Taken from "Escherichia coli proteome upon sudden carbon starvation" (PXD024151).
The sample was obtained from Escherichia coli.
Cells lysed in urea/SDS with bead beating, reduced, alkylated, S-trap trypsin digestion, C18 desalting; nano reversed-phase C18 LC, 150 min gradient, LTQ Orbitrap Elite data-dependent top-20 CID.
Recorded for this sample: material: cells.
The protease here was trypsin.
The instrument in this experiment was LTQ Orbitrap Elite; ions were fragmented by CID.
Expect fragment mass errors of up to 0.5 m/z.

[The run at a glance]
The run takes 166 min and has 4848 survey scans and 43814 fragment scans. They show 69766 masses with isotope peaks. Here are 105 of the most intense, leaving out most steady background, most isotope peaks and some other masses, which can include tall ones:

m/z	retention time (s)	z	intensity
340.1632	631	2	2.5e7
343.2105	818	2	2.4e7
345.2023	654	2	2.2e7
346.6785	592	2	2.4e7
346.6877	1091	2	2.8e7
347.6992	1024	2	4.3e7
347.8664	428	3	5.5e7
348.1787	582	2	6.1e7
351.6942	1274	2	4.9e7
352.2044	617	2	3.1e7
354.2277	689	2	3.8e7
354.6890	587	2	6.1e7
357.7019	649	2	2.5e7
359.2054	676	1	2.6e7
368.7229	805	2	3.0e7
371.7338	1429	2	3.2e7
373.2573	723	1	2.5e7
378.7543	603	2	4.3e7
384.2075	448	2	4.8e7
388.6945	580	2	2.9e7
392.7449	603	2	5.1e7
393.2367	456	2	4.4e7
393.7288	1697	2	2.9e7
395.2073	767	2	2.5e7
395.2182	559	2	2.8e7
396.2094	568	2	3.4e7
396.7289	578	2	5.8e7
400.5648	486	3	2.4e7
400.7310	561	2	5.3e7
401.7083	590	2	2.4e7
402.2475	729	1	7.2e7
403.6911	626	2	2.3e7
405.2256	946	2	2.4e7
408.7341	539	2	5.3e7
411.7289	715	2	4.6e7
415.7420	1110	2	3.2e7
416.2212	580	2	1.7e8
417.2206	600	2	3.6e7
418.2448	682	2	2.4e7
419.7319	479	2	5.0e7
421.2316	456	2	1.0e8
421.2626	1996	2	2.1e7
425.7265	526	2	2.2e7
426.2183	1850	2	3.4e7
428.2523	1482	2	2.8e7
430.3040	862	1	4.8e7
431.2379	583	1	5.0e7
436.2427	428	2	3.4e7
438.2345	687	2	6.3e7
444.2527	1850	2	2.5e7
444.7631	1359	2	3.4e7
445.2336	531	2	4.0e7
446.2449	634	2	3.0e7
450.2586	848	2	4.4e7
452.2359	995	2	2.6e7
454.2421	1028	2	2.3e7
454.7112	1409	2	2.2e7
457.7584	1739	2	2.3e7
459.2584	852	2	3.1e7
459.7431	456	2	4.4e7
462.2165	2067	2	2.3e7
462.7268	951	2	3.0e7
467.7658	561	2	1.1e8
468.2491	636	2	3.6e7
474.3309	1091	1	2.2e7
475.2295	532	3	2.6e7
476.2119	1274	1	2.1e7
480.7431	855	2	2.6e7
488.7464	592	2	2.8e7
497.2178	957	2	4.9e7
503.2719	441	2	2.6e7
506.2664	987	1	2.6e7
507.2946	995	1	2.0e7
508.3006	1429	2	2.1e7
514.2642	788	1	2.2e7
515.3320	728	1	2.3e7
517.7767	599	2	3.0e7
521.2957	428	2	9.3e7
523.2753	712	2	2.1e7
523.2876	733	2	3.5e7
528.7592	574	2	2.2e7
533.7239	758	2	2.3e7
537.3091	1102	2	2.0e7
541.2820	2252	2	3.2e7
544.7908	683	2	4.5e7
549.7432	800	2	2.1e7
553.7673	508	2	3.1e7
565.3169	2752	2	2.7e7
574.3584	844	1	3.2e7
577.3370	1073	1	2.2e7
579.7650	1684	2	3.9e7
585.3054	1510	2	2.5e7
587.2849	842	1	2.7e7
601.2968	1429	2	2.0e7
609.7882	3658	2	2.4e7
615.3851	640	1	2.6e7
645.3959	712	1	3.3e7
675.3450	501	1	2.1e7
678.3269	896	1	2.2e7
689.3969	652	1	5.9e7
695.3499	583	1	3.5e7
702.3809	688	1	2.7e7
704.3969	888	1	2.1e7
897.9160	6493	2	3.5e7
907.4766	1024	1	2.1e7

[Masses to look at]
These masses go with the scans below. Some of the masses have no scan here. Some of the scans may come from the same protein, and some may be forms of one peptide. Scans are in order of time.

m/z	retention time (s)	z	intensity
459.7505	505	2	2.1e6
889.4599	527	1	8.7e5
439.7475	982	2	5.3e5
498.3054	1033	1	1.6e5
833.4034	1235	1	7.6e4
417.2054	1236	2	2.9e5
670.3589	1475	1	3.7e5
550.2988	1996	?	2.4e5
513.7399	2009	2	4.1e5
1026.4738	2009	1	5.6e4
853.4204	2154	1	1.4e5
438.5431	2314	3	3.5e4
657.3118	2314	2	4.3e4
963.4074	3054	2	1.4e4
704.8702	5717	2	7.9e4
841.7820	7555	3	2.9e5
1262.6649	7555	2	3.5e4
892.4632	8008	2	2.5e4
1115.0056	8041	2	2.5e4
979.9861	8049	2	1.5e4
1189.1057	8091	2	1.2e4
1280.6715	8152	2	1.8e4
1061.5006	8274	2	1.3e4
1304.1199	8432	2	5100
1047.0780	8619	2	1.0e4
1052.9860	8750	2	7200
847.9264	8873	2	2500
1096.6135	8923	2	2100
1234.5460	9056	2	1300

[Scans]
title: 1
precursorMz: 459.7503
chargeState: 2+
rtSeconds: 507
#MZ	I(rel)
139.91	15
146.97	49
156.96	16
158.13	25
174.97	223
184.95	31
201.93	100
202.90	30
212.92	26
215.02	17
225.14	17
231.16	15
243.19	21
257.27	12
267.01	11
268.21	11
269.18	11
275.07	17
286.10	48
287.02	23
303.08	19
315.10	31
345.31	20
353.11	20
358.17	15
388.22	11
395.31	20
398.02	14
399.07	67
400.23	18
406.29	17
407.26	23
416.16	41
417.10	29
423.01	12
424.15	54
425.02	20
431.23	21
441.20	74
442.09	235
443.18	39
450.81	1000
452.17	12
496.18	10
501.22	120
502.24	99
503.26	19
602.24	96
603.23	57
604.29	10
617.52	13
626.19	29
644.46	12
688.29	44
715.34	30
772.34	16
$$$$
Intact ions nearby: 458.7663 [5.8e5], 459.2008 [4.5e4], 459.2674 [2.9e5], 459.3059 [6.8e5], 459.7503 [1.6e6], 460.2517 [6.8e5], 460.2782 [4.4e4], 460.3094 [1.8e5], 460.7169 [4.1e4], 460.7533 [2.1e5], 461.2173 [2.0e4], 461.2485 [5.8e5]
Match: ETADNLKK
Assignment confidence: almost certain, 99%
From: Protein translocase subunit SecY (secY, P0AGA4)
Fragment ions:
146.97 y1+
688.29 y6+
212.92 b2-H2O+
399.07 b4-H2O+
626.19 b6-H2O+
450.81 precursor-H2O++
400.23 b4-H2O+ iso1

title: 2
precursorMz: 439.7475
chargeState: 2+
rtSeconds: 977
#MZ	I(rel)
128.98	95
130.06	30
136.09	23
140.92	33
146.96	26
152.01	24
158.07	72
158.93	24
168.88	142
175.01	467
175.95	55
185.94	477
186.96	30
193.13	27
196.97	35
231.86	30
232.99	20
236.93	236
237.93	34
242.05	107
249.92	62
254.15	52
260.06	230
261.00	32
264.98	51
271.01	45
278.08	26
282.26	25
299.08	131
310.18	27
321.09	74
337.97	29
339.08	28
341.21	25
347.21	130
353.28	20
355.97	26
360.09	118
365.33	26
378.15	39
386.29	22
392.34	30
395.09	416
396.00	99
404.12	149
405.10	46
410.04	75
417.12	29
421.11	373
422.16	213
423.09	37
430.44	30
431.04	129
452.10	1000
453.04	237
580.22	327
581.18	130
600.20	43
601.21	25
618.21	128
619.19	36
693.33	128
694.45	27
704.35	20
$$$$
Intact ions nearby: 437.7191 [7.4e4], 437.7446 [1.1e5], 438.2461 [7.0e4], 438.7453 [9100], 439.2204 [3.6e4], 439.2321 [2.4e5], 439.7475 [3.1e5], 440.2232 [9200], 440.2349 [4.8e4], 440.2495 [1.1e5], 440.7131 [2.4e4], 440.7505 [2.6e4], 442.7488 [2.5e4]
Match: ANLKGYGR
Assignment confidence: almost certain, 99%
From: Protein translocase subunit SecY (secY, P0AGA4)
Fragment ions:
175.01 y1+
395.09 y3+
452.10 y4+
580.22 y5+
693.33 y6+
347.21 y6++
404.12 y7++
185.94 b2+
299.08 b3+
704.35 b7+
168.88 b2-NH3+
271.01 a3+
396.00 y3+ iso1
453.04 y4+ iso1
581.18 y5+ iso1
694.45 y6+ iso1

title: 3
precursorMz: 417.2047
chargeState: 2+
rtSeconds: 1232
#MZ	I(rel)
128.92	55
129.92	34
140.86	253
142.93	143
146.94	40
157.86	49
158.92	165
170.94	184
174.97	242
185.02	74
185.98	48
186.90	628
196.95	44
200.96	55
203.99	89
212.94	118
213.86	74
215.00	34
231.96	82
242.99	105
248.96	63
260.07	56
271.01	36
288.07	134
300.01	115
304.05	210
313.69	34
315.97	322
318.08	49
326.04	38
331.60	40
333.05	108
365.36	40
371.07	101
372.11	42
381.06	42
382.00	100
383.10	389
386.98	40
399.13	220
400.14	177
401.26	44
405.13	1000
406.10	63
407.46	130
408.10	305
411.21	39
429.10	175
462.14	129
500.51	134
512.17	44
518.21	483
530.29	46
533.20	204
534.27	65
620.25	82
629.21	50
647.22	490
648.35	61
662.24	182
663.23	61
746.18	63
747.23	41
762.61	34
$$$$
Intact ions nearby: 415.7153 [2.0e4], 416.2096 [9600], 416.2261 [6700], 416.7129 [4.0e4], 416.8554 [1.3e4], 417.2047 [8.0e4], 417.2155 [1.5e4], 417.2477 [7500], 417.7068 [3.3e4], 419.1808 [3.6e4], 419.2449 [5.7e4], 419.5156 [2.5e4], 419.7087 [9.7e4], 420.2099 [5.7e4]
Match: ADELTER
Assignment confidence: almost certain, 99%
From: Shikimate dehydrogenase (NADP(+)) (aroE, P15770)
Fragment ions:
174.97 y1+
304.05 y2+
405.13 y3+
518.21 y4+
647.22 y5+
186.90 b2+
315.97 b3+
429.10 b4+
530.29 b5+
629.21 y5-H2O+
512.17 b5-H2O+
158.92 a2+
288.07 a3+
408.10 precursor-H2O++
406.10 y3+ iso1
648.35 y5+ iso1

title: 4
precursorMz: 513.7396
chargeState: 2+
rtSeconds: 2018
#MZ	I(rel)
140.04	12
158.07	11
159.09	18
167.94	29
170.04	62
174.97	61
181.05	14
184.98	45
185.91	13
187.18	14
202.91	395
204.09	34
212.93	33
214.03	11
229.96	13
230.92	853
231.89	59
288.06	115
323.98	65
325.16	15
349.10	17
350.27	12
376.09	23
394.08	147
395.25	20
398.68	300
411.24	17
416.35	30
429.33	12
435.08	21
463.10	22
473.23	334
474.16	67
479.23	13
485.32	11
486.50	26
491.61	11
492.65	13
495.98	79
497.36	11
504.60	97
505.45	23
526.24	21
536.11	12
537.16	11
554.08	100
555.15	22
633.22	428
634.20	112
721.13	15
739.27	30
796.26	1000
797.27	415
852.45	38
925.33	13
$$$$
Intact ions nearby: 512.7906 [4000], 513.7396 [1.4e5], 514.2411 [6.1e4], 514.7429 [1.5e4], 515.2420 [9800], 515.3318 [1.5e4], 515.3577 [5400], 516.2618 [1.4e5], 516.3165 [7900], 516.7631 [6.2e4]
Match: TEYC[Carbamidomethyl]GQLR
Assignment confidence: almost certain, 99%
From: Aspartate--tRNA ligase (aspS, P21889)
Fragment ions:
174.97 y1+
288.06 y2+
416.35 y3+
473.23 y4+
633.22 y5+
796.26 y6+
398.68 y6++
463.10 y7++
230.92 b2+
394.08 b3+
554.08 b4+
739.27 b6+
852.45 b7+
212.93 b2-H2O+
376.09 b3-H2O+
202.91 a2+
526.24 a4+
504.60 precursor-H2O++
395.25 b3+ iso1
474.16 y4+ iso1
555.15 b4+ iso1
634.20 y5+ iso1
797.27 y6+ iso1

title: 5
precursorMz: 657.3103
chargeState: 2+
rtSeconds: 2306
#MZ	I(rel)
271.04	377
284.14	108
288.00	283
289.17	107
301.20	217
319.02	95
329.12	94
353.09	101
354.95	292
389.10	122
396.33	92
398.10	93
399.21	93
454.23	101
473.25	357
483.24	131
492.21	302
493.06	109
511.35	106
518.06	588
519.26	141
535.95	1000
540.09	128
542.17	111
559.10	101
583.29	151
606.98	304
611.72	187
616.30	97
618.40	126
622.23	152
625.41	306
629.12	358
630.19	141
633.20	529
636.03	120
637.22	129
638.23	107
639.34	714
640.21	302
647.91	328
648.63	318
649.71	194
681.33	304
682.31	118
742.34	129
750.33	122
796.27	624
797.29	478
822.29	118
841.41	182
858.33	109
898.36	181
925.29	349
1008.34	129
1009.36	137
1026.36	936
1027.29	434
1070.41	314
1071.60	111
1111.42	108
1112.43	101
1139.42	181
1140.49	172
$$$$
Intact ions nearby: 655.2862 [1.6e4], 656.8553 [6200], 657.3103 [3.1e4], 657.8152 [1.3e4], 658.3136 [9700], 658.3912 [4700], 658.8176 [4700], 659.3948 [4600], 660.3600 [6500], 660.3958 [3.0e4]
Against scan 4, the neutral mass is about 287.14 Da heavier. The peaks in common include scan 4's y4+, y5+ and y6+. Shifted by that mass: scan 4's b2+ to 518.06 (b4+ here), b3+ to 681.33 (b5+ here), b7+ to 1139.42 (b9+ here).
Match: MRTEYC[Carbamidomethyl]GQLR
Assignment confidence: almost certain, 99%
From: Aspartate--tRNA ligase (aspS, P21889)
Fragment ions:
473.25 y4+
633.20 y5+
796.27 y6+
925.29 y7+
1026.36 y8+
389.10 b3+
518.06 b4+
681.33 b5+
898.36 b7+
1139.42 b9+
398.10 y3-H2O+
1111.42 a9+
271.04 b2-NH3+ or y2-NH3+
288.00 b2+ or y2+
1008.34 b8-H2O+ or y8-H2O+
1009.36 y8-NH3+ or b8-NH3+
647.91 precursor-H2O++
519.26 b4+ iso1
682.31 b5+ iso1
1027.29 y8+ iso1

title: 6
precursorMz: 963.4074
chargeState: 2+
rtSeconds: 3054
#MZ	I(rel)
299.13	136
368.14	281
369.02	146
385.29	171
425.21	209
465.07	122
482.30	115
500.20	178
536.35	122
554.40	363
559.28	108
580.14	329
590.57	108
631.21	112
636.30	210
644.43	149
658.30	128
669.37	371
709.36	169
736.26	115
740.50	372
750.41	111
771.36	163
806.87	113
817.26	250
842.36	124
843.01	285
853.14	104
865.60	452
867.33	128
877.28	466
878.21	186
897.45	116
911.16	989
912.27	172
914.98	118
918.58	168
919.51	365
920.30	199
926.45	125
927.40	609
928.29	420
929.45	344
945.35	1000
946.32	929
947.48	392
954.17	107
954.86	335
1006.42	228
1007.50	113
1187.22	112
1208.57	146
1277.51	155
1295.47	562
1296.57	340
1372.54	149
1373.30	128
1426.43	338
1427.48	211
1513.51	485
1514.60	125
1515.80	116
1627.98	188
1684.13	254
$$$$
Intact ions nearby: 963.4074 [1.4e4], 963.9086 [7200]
Match: NQGLSMSSDEHADEYSR
Assignment confidence: almost certain, 99%
From: PF03932 family protein CutC (cutC, P67826)
Fragment ions:
425.21 y3+
554.40 y4+
669.37 y5+
740.50 y6+
877.28 y7+
1006.42 y8+
1208.57 y10+
1295.47 y11+
1426.43 y12+
1513.51 y13+
842.36 y15++
500.20 b5+
631.21 b6+
1372.54 b13+
1277.51 y11-H2O+
482.30 b5-H2O+
385.29 a4+
954.86 precursor-H2O++
878.21 y7+ iso1
1007.50 y8+ iso1
1296.57 y11+ iso1
1427.48 y12+ iso1
1514.60 y13+ iso1

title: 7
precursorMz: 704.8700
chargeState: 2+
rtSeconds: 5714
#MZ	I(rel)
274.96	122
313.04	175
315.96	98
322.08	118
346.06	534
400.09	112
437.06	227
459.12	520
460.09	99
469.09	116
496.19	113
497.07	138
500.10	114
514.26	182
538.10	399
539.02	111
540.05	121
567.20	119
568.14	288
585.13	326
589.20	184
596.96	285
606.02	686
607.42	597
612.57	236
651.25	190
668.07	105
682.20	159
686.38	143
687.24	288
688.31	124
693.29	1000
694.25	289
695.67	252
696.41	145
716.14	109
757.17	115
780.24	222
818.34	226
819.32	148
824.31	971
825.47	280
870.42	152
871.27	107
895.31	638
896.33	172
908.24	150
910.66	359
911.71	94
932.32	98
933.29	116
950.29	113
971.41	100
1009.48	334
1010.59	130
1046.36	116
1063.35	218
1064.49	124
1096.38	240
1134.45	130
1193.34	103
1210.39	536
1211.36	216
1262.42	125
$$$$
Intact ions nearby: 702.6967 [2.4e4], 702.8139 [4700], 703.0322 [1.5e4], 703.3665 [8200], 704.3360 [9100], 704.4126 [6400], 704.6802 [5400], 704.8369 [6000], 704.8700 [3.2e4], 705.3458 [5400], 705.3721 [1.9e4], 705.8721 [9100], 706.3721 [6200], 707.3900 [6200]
Match: VVNSNAMSFLAQK
Assignment confidence: almost certain, 99%
From: Ribosomal RNA small subunit methyltransferase D (rsmD, P0ADX9)
Fragment ions:
274.96 y2+
346.06 y3+
459.12 y4+
693.29 y6+
824.31 y7+
895.31 y8+
1009.48 y9+
1096.38 y10+
1210.39 y11+
313.04 b3+
400.09 b4+
585.13 b6+
716.14 b7+
950.29 b9+
1063.35 b10+
1134.45 b11+
1262.42 b12+
589.20 y5-NH3+
497.07 b5-NH3+
567.20 b6-H2O+
568.14 b6-NH3+
932.32 b9-H2O+
933.29 b9-NH3+
1046.36 b10-NH3+
496.19 b5-H2O+ or y9-H2O++
606.02 y5+ or y11++
695.67 precursor-H2O++
460.09 y4+ iso1
694.25 y6+ iso1
825.47 y7+ iso1
896.33 y8+ iso1
1010.59 y9+ iso1
1064.49 b10+ iso1
1211.36 y11+ iso1

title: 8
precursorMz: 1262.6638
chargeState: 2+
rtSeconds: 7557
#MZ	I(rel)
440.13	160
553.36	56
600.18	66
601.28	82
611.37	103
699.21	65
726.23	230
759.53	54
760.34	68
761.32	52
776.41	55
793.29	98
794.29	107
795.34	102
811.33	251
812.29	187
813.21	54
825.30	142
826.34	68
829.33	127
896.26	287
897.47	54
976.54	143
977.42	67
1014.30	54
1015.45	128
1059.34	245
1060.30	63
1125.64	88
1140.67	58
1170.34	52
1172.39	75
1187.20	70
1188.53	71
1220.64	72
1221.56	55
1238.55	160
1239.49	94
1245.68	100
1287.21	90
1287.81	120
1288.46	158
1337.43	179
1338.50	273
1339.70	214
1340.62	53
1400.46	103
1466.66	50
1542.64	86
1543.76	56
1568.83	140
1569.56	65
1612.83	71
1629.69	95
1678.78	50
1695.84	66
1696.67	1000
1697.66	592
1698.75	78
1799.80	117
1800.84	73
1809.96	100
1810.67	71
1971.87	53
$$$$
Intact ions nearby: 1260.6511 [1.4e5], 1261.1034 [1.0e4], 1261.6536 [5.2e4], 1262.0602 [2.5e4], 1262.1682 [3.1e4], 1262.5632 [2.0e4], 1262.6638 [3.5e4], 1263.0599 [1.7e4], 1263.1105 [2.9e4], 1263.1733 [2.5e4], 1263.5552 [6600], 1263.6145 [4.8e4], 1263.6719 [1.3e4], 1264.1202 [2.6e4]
Match: SLDEAQAIKN[Deamidated]TDIAEELELPPVK
Assignment confidence: less likely, 25%
Competing matches: SLDEAQ[Deamidated]AIKNTDIAEELELPPVK - less likely, 25%
From: Iron-sulfur cluster assembly scaffold protein IscU (iscU, P0ACD6), if the peptide is right
Fragment ions (best match):
440.13 y4+
553.36 y5+
1568.83 y14+
1696.67 y15+
1809.96 y16+
1172.39 b11+
1400.46 b13+
1971.87 b18+
1220.64 y11-NH3+
1678.78 y15-H2O+
811.33 b8-NH3+
1221.56 y11-NH3+ iso1
1697.66 y15+ iso1

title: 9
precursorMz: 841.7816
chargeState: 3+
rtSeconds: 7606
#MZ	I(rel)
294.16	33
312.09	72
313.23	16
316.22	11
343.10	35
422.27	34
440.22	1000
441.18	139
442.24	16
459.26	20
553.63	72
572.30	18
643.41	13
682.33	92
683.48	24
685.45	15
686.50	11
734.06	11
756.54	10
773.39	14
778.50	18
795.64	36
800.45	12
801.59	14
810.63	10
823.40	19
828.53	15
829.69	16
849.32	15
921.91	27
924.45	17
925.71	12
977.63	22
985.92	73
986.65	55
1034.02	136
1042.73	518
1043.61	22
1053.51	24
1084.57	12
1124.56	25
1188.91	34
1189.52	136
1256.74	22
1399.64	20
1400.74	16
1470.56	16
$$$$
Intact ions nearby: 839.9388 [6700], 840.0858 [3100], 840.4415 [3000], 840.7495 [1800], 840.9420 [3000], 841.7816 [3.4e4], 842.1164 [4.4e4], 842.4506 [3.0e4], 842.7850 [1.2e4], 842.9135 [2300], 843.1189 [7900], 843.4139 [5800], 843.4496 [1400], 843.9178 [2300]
Match: SLDEAQAIKNTDIAEELELPPVK
Assignment confidence: almost certain, 99%
From: Iron-sulfur cluster assembly scaffold protein IscU (iscU, P0ACD6)
Fragment ions:
343.10 y3+
440.22 y4+
682.33 y6+
1053.51 y9+
1124.56 y10+
1399.64 b13+
921.91 b17++
985.92 b18++
1042.73 b19++
1189.52 b22++
422.27 y4-H2O+
441.18 y4+ iso1
683.48 y6+ iso1
1400.74 b13+ iso1

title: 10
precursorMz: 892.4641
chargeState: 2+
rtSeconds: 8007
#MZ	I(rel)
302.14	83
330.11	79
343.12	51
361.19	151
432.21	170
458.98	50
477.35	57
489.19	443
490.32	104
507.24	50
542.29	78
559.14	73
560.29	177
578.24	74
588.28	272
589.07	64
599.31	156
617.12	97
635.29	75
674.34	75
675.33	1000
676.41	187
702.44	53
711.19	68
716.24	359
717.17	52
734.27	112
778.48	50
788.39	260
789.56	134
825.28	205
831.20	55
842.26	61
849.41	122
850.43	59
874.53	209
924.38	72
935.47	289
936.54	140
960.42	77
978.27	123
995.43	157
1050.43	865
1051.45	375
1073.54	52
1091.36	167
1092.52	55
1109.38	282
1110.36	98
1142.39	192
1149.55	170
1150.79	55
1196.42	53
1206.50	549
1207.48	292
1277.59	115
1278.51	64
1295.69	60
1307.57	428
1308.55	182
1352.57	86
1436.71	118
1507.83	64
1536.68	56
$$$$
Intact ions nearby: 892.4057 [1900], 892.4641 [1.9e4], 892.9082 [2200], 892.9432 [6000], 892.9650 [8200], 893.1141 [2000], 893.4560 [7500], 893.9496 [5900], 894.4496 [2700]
Match: EFAETGVDFISVGALTK
Assignment confidence: almost certain, 99%
From: Nicotinate-nucleotide pyrophosphorylase [carboxylating] (nadC, P30011)
Fragment ions:
361.19 y3+
432.21 y4+
489.19 y5+
588.28 y6+
675.33 y7+
788.39 y8+
935.47 y9+
1050.43 y10+
1149.55 y11+
1206.50 y12+
1307.57 y13+
1436.71 y14+
1507.83 y15+
578.24 b5+
635.29 b6+
734.27 b7+
849.41 b8+
1109.38 b10+
1196.42 b11+
1295.69 b12+
1352.57 b13+
1536.68 b15+
343.12 y3-H2O+
330.11 b3-H2O+
560.29 b5-H2O+
617.12 b6-H2O+
716.24 b7-H2O+
831.20 b8-H2O+
978.27 b9-H2O+
1091.36 b10-H2O+
1277.59 b12-H2O+
490.32 y5+ iso1
676.41 y7+ iso1
789.56 y8+ iso1
850.43 b8+ iso1
936.54 y9+ iso1
1051.45 y10+ iso1
1092.52 b10-H2O+ iso1
1110.36 b10+ iso1
1207.48 y12+ iso1
1308.55 y13+ iso1

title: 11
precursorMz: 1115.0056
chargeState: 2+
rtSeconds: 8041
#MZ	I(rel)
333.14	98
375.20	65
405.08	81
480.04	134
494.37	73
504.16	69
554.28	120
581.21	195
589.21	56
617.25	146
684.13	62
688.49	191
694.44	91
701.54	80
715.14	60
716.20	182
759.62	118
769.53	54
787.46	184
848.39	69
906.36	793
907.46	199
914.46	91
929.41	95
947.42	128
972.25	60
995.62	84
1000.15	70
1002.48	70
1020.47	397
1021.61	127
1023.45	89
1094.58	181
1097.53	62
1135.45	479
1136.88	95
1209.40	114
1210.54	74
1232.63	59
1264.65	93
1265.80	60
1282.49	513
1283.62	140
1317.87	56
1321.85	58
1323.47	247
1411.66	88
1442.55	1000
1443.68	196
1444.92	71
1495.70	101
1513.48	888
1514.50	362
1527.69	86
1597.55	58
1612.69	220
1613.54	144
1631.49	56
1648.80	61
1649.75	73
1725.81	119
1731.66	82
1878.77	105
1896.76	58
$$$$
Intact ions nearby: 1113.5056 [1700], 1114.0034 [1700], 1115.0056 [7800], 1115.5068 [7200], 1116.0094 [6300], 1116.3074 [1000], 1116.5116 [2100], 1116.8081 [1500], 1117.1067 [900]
Match: VC[Carbamidomethyl]DELVAC[Carbamidomethyl]FDNPDLTFSAR
Assignment confidence: almost certain, 99%
From: Glutamate--cysteine ligase (gshA, Q8X900)
Fragment ions:
333.14 y3+
480.04 y4+
581.21 y5+
694.44 y6+
906.36 y8+
1020.47 y9+
1135.45 y10+
1282.49 y11+
1442.55 y12+
1513.48 y13+
1612.69 y14+
1725.81 y15+
375.20 b3+
504.16 b4+
617.25 b5+
716.20 b6+
787.46 b7+
947.42 b8+
1209.40 b10+
1323.47 b11+
1648.80 b14+
1896.76 b16+
1002.48 y9-H2O+
929.41 b8-H2O+
1631.49 b14-NH3+
1731.66 b15-H2O+
1878.77 b16-H2O+
589.21 a5+
907.46 y8+ iso1
1021.61 y9+ iso1
1210.54 b10+ iso1
1283.62 y11+ iso1
1443.68 y12+ iso1
1514.50 y13+ iso1
1613.54 y14+ iso1
1649.75 b14+ iso1

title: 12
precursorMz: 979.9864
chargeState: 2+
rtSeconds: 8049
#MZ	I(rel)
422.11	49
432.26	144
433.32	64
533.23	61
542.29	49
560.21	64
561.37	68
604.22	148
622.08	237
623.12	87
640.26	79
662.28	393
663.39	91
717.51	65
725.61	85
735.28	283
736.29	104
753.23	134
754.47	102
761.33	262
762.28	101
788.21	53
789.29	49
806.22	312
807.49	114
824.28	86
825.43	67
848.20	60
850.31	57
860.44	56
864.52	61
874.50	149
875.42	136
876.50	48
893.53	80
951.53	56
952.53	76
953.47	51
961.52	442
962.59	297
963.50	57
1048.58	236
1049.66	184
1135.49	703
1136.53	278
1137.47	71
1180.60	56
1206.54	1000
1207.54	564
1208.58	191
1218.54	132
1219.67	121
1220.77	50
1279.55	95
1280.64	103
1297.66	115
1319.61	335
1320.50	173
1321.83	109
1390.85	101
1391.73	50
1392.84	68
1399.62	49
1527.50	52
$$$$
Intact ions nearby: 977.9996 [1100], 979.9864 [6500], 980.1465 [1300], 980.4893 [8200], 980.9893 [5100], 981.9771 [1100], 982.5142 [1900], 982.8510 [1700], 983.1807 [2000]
Match: TYGCGSAIASSSLVTEWVK
Assignment confidence: almost certain, 99%
From: Iron-sulfur cluster assembly scaffold protein IscU (iscU, P0ACD6)
Fragment ions:
432.26 y3+
561.37 y4+
662.28 y5+
761.33 y6+
874.50 y7+
961.52 y8+
1048.58 y9+
1135.49 y10+
1206.54 y11+
604.22 y11++
1319.61 y12+
1390.85 y13+
640.26 b7+
753.23 b8+
824.28 b9+
1297.66 b14+
1527.50 b16+
622.08 b7-H2O+
735.28 b8-H2O+
806.22 b9-H2O+
1180.60 b13-H2O+
1279.55 b14-H2O+
623.12 b7-H2O+ iso1
663.39 y5+ iso1
736.29 b8-H2O+ iso1
762.28 y6+ iso1
962.59 y8+ iso1
1049.66 y9+ iso1
1136.53 y10+ iso1
1207.54 y11+ iso1
1320.50 y12+ iso1
1391.73 y13+ iso1

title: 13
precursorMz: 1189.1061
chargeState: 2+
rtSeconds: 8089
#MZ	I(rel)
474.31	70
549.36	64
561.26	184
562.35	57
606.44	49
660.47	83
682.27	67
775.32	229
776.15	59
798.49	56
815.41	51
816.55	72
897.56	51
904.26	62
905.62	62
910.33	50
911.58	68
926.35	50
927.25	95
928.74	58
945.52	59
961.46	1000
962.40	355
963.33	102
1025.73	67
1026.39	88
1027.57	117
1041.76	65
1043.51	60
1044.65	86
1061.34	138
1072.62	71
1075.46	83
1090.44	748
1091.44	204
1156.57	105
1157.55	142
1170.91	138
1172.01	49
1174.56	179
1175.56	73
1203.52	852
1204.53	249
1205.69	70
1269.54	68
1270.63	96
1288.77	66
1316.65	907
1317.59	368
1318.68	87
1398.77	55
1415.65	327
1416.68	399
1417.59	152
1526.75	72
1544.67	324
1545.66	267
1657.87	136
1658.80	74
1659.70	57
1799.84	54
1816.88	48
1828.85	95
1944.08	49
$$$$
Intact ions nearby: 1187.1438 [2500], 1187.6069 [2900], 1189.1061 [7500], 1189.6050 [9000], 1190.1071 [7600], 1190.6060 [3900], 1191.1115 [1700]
Match: FVSTNGNLEVILEGEDVSGEIR
Assignment confidence: almost certain, 99%
From: Cytidylate kinase (cmk, P0A6I2)
Fragment ions:
474.31 y4+
561.26 y5+
660.47 y6+
775.32 y7+
904.26 y8+
961.46 y9+
1090.44 y10+
1203.52 y11+
1316.65 y12+
1415.65 y13+
1544.67 y14+
1657.87 y15+
1828.85 y17+
549.36 b5+
1061.34 b10+
1174.56 b11+
1416.68 b13+
1816.88 b17+
1526.75 y14-H2O+
815.41 b8-H2O+
945.52 b9-NH3+
1043.51 b10-H2O+
1156.57 b11-H2O+
1157.55 b11-NH3+
1269.54 b12-H2O+
1270.63 b12-NH3+
1799.84 b17-NH3+
562.35 y5+ iso1
776.15 y7+ iso1
1091.44 y10+ iso1
1175.56 b11+ iso1
1204.53 y11+ iso1
1317.59 y12+ iso1
1417.59 b13+ iso1
1545.66 y14+ iso1
1658.80 y15+ iso1

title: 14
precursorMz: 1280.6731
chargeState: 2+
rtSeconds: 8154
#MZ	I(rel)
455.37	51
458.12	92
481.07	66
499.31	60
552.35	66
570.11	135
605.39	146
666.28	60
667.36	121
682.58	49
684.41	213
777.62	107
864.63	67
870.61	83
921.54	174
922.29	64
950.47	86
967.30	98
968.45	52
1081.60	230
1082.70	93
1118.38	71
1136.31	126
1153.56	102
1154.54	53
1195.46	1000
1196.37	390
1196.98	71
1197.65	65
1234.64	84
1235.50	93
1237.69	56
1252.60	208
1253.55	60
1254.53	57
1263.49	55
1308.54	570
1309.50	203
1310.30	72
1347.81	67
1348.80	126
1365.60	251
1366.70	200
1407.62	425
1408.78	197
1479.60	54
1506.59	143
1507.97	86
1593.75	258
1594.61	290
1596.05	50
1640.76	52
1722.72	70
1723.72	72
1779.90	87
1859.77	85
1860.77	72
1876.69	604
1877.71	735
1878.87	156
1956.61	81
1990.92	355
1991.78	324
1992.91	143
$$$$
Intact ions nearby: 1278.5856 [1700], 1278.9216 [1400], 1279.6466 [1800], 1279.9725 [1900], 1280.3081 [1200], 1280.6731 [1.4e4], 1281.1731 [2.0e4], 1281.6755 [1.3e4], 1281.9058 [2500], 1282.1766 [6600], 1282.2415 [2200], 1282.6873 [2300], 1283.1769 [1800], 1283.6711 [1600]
Match: AASQLVNPGESVVINC[Carbamidomethyl]GSTAFLLGR
Assignment confidence: almost certain, 99%
From: HTH-type transcriptional regulator UlaR (ulaR, P0A9W2)
Fragment ions:
458.12 y4+
605.39 y5+
777.62 y7+
864.63 y8+
921.54 y9+
1081.60 y10+
1195.46 y11+
1308.54 y12+
1407.62 y13+
1506.59 y14+
1593.75 y15+
1722.72 y16+
1779.90 y17+
1876.69 y18+
1990.92 y19+
570.11 b6+
684.41 b7+
967.30 b10+
1153.56 b12+
1252.60 b13+
1365.60 b14+
1479.60 b15+
1859.77 y18-NH3+
552.35 b6-H2O+
666.28 b7-H2O+
667.36 b7-NH3+
950.47 b10-NH3+
1136.31 b12-NH3+
1234.64 b13-H2O+
1235.50 b13-NH3+
1347.81 b14-H2O+
1348.80 b14-NH3+
968.45 b10+ iso1
1082.70 y10+ iso1
1154.54 b12+ iso1
1196.37 y11+ iso1
1253.55 b13+ iso1
1309.50 y12+ iso1
1366.70 b14+ iso1
1408.78 y13+ iso1
1594.61 y15+ iso1
1723.72 y16+ iso1
1860.77 y18-NH3+ iso1
1877.71 y18+ iso1
1991.78 y19+ iso1

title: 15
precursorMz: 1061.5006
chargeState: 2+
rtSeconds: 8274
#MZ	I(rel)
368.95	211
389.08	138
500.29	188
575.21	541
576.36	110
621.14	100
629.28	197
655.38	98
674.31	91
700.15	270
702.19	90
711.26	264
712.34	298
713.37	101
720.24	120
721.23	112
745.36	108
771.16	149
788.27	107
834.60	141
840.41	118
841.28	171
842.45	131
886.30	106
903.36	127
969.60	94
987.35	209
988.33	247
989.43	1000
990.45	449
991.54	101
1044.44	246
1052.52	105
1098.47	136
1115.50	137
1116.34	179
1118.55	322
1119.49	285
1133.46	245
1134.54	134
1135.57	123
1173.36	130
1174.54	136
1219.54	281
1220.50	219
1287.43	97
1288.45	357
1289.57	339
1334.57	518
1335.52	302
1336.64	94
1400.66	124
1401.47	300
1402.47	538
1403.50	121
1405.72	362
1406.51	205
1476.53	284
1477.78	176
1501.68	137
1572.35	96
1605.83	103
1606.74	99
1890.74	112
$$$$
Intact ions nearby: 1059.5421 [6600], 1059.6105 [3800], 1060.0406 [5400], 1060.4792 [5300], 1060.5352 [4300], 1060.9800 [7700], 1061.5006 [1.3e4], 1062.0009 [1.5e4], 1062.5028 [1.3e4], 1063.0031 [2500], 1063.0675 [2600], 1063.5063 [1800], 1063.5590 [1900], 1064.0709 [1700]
Match: QQEMEAADTEPFAVWLEK
Assignment confidence: almost certain, 99%
From: Glutamate--cysteine ligase (gshA, Q8X900)
Fragment ions:
389.08 y3+
575.21 y4+
674.31 y5+
745.36 y6+
989.43 y8+
1118.55 y9+
1219.54 y10+
1334.57 y11+
1405.72 y12+
1476.53 y13+
1605.83 y14+
788.27 b7+
903.36 b8+
1133.46 b10+
629.28 b5-NH3+
700.15 b6-NH3+
771.16 b7-NH3+
886.30 b8-NH3+
987.35 b9-NH3+
1116.34 b10-NH3+
1052.52 precursor-H2O++
576.36 y4+ iso1
990.45 y8+ iso1
1119.49 y9+ iso1
1134.54 b10+ iso1
1220.50 y10+ iso1
1335.52 y11+ iso1
1606.74 y14+ iso1

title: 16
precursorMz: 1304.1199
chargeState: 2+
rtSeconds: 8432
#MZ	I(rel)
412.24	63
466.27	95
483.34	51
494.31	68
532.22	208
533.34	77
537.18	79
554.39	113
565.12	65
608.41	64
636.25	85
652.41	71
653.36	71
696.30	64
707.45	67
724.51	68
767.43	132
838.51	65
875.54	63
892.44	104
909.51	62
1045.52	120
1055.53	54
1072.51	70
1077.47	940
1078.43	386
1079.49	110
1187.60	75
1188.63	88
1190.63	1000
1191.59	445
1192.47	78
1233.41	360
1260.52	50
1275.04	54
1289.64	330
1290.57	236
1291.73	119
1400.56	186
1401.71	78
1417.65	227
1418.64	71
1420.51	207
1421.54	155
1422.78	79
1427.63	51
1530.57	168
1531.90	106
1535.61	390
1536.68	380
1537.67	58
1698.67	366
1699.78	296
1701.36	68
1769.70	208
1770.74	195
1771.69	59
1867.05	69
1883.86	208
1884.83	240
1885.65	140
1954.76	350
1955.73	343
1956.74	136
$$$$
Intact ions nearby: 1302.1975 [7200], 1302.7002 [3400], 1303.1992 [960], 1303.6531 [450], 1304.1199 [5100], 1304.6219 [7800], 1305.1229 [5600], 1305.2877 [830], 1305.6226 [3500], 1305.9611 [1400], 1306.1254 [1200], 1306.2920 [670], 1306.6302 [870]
Match: AAPENAVANAYDMVIN[Ammonia-loss]GYEVGGGSVR
Assignment confidence: more likely than not, 65%
From: Aspartate--tRNA ligase (aspS, P21889), if the peptide is right
Fragment ions:
532.22 y6+
1077.47 y11+
1190.63 y12+
1289.64 y13+
1420.51 y14+
1535.61 y15+
1698.67 y16+
1769.70 y17+
1883.86 y18+
1954.76 y19+
1233.41 y24++
483.34 b5+
554.39 b6+
653.36 b7+
724.51 b8+
838.51 b9+
909.51 b10+
1072.51 b11+
1187.60 b12+
1417.65 b14+
1530.57 b15+
466.27 b5-NH3+
537.18 b6-NH3+
636.25 b7-NH3+
707.45 b8-NH3+
892.44 b10-NH3+
1055.53 b11-NH3+
1400.56 b14-NH3+
696.30 a8+
533.34 y6+ iso1
1078.43 y11+ iso1
1191.59 y12+ iso1
1290.57 y13+ iso1
1401.71 b14-NH3+ iso1
1418.64 b14+ iso1
1421.54 y14+ iso1
1536.68 y15+ iso1
1699.78 y16+ iso1
1770.74 y17+ iso1
1884.83 y18+ iso1
1955.73 y19+ iso1

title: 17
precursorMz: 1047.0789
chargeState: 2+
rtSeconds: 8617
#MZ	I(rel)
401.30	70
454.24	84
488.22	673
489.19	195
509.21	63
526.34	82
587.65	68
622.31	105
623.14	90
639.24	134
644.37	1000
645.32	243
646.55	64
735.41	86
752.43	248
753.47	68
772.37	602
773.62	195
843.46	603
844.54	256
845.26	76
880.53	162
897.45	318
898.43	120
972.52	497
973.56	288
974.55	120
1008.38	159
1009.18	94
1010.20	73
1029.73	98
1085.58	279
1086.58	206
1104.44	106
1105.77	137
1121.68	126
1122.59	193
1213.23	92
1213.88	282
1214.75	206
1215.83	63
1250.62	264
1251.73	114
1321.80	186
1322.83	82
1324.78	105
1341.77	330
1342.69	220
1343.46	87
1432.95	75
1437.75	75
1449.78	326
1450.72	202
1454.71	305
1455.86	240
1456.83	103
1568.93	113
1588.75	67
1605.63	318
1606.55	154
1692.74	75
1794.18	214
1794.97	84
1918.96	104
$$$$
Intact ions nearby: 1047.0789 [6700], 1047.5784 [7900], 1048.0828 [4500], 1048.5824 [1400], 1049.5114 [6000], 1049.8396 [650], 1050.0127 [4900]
Match: NANPEILQQLEAQGVSILR
Assignment confidence: almost certain, 99%
From: HTH-type transcriptional regulator UlaR (ulaR, P0A9W2)
Fragment ions:
401.30 y3+
488.22 y4+
587.65 y5+
644.37 y6+
772.37 y7+
843.46 y8+
972.52 y9+
1085.58 y10+
1213.88 y11+
1341.77 y12+
1454.71 y13+
1794.18 y16+
897.45 y16++
526.34 b5+
639.24 b6+
752.43 b7+
880.53 b8+
1008.38 b9+
1121.68 b10+
1250.62 b11+
1321.80 b12+
1449.78 b13+
1605.63 b15+
1692.74 b16+
1918.96 b18+
1324.78 y12-NH3+
1437.75 y13-NH3+
509.21 b5-NH3+
622.31 b6-NH3+
735.41 b7-NH3+
1104.44 b10-NH3+
1588.75 b15-NH3+
489.19 y4+ iso1
645.32 y6+ iso1
753.47 b7+ iso1
844.54 y8+ iso1
973.56 y9+ iso1
1086.58 y10+ iso1
1214.75 y11+ iso1
1251.73 b11+ iso1
1322.83 b12+ iso1
1342.69 y12+ iso1
1450.72 b13+ iso1
1455.86 y13+ iso1
1606.55 b15+ iso1

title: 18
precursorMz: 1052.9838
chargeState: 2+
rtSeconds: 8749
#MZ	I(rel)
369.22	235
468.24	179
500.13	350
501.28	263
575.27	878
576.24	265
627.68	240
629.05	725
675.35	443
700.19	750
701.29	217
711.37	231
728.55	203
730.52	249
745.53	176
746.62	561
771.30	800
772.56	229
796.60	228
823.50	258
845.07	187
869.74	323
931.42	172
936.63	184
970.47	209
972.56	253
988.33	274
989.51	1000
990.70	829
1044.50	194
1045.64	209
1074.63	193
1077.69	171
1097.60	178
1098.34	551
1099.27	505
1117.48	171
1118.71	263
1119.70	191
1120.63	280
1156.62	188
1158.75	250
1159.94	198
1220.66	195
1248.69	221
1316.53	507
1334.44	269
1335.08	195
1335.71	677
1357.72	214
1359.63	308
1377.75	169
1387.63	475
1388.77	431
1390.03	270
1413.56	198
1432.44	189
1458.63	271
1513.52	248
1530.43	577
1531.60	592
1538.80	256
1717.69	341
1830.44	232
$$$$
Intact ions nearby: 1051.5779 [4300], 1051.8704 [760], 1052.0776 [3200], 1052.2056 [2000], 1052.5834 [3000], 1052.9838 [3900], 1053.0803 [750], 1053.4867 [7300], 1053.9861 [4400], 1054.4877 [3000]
Relative to scan 15, the neutral mass is about 17.03 Da lighter. Recurring here: that scan's y4+, y6+ and y8+. Moved by the same mass: that scan's b7+ to 771.30.
Match: [Gln->pyro-Glu]-QQEMEAADTEPFAVWLEK
Assignment confidence: almost certain, 99%
From: Glutamate--cysteine ligase (gshA, Q8X900)
Fragment ions:
575.27 y4+
745.53 y6+
989.51 y8+
369.22 b3+
500.13 b4+
629.05 b5+
700.19 b6+
771.30 b7+
972.56 y8-NH3+
1458.63 y13-H2O+
1098.34 b10-H2O+
1413.56 b13-H2O+
1513.52 b14-NH3+
576.24 y4+ iso1
701.29 b6+ iso1

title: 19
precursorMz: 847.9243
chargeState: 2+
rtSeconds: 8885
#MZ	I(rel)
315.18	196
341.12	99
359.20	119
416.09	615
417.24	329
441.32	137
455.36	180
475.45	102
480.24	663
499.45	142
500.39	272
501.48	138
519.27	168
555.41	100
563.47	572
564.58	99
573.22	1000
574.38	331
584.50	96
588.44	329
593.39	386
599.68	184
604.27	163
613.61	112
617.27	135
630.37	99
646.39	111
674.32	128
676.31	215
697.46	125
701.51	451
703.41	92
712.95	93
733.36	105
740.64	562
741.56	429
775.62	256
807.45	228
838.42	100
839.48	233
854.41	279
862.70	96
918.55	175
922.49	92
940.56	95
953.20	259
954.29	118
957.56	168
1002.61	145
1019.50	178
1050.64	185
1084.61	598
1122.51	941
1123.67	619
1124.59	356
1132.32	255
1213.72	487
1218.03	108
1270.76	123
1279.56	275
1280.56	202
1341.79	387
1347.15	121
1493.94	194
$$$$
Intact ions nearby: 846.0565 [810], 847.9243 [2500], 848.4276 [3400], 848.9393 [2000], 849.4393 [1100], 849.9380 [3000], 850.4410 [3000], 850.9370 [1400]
Match: VDPNFPFAMLFPGSR
Assignment confidence: highly likely, 90%
From: Phosphatidylglycerol--prolipoprotein diacylglyceryl transferase (lgt, P60956)
Fragment ions:
416.09 y4+
563.47 y5+
676.31 y6+
807.45 y7+
1122.51 y10+
740.64 y13++
573.22 b5+
1019.50 b9+
1132.32 b10+
1279.56 b11+
564.58 y5+ iso1
574.38 b5+ iso1
1123.67 y10+ iso1
1280.56 b11+ iso1

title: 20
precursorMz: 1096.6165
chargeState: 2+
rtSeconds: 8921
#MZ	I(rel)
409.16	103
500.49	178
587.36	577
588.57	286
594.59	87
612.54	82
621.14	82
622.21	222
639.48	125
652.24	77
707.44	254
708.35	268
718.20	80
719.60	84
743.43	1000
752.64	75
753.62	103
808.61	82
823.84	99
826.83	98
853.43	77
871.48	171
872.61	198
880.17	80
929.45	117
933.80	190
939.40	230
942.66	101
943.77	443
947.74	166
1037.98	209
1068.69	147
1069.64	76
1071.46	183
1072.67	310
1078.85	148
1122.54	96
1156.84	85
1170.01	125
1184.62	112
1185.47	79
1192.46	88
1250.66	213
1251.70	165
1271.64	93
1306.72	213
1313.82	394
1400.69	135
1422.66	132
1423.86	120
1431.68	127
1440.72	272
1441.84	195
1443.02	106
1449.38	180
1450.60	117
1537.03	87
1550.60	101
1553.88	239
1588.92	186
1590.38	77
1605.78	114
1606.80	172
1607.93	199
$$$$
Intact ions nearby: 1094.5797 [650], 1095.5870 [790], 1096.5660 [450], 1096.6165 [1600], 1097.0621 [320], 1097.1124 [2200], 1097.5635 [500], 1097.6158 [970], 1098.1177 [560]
Relative to scan 17, the neutral mass is about 99.08 Da heavier. The peaks in common include scan 17's b11+ and b15+. Moved by the same mass: that scan's y4+ to 587.36 (y5+ here), y6+ to 743.43 (y7+ here), y7+ to 871.48 (y8+ here), y8+ to 942.66 (y9+ here), y9+ to 1071.46 (y10+ here).
Match: NANPEILQQLEAQGVSILRV
Assignment confidence: almost certain, 99%
From: HTH-type transcriptional regulator UlaR (ulaR, P0A9W2)
Fragment ions:
587.36 y5+
743.43 y7+
871.48 y8+
942.66 y9+
1071.46 y10+
1184.62 y11+
1440.72 y13+
1553.88 y14+
1250.66 b11+
1605.78 b15+
1037.98 b19++
853.43 y8-H2O+
622.21 b6-NH3+
1431.68 b13-H2O+
1185.47 y11+ iso1
1251.70 b11+ iso1
1441.84 y13+ iso1

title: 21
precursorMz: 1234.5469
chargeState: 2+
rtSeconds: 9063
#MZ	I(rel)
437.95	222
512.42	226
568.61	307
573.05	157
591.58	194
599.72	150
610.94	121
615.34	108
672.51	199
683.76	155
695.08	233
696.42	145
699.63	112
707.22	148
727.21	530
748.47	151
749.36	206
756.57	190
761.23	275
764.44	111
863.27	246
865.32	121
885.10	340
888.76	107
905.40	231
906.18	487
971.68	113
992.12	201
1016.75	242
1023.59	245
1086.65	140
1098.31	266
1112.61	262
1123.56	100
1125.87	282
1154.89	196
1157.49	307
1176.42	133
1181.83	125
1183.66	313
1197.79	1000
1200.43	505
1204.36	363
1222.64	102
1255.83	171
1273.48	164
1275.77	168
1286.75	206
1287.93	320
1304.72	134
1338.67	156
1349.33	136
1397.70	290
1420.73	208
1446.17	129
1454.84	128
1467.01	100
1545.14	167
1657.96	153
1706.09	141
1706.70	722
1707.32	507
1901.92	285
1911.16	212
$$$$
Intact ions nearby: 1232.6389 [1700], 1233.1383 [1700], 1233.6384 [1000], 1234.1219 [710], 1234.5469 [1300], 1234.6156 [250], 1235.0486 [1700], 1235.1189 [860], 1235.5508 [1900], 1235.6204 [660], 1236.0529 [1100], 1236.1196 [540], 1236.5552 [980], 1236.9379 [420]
Match: not identified

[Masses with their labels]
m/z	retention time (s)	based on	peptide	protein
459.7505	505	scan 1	ETADNLKK	secY
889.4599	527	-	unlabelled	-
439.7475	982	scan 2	ANLKGYGR	secY
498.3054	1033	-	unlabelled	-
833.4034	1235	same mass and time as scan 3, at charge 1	ADELTER	aroE
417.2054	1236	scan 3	ADELTER	aroE
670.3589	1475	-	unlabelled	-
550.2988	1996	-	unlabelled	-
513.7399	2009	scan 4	TEYC[Carbamidomethyl]GQLR	aspS
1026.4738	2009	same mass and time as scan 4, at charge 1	TEYC[Carbamidomethyl]GQLR	aspS
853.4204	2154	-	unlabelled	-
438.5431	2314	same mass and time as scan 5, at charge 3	MRTEYC[Carbamidomethyl]GQLR	aspS
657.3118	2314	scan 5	MRTEYC[Carbamidomethyl]GQLR	aspS
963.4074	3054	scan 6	NQGLSMSSDEHADEYSR	cutC
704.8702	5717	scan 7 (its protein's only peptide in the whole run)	VVNSNAMSFLAQK	rsmD (rests on one peptide)
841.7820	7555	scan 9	SLDEAQAIKNTDIAEELELPPVK	iscU
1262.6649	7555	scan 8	SLDEAQAIKN[Deamidated]TDIAEELELPPVK (only a guess)	iscU, if the peptide is right
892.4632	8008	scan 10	EFAETGVDFISVGALTK	nadC
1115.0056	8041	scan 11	VC[Carbamidomethyl]DELVAC[Carbamidomethyl]FDNPDLTFSAR	gshA
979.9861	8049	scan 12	TYGCGSAIASSSLVTEWVK	iscU
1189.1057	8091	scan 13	FVSTNGNLEVILEGEDVSGEIR	cmk
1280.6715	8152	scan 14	AASQLVNPGESVVINC[Carbamidomethyl]GSTAFLLGR	ulaR
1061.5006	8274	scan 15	QQEMEAADTEPFAVWLEK	gshA
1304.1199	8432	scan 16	AAPENAVANAYDMVIN[Ammonia-loss]GYEVGGGSVR (uncertain)	aspS, if the peptide is right
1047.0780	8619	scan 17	NANPEILQQLEAQGVSILR	ulaR
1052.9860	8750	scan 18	[Gln->pyro-Glu]-QQEMEAADTEPFAVWLEK	gshA
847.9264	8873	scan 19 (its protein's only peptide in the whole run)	VDPNFPFAMLFPGSR	lgt (rests on one peptide)
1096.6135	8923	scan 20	NANPEILQQLEAQGVSILRV	ulaR
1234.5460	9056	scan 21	unlabelled	-

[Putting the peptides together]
- Scans 1 and 2: 2 peptides of Protein translocase subunit SecY (secY, P0AGA4). These scans cover residues 341-348 and 436-443 of its 443 residues.
- Scans 4 and 5: 2 peptides of Aspartate--tRNA ligase (aspS, P21889). These scans cover residues 1-10 of its 590 residues. Scan 16 may belong here too.
- Scans 9 and 12: 2 peptides of Iron-sulfur cluster assembly scaffold protein IscU (iscU, P0ACD6). These scans cover residues 60-78 and 81-103 of its 128 residues. Scan 8 may belong here too.
- Scans 11, 15 and 18: 2 peptides of Glutamate--cysteine ligase (gshA, Q8X900). These scans cover residues 432-450 and 499-516 of its 518 residues.
- Scans 14, 17 and 20: 3 peptides of HTH-type transcriptional regulator UlaR (ulaR, P0A9W2). These scans cover residues 86-110 and 232-251 of its 251 residues.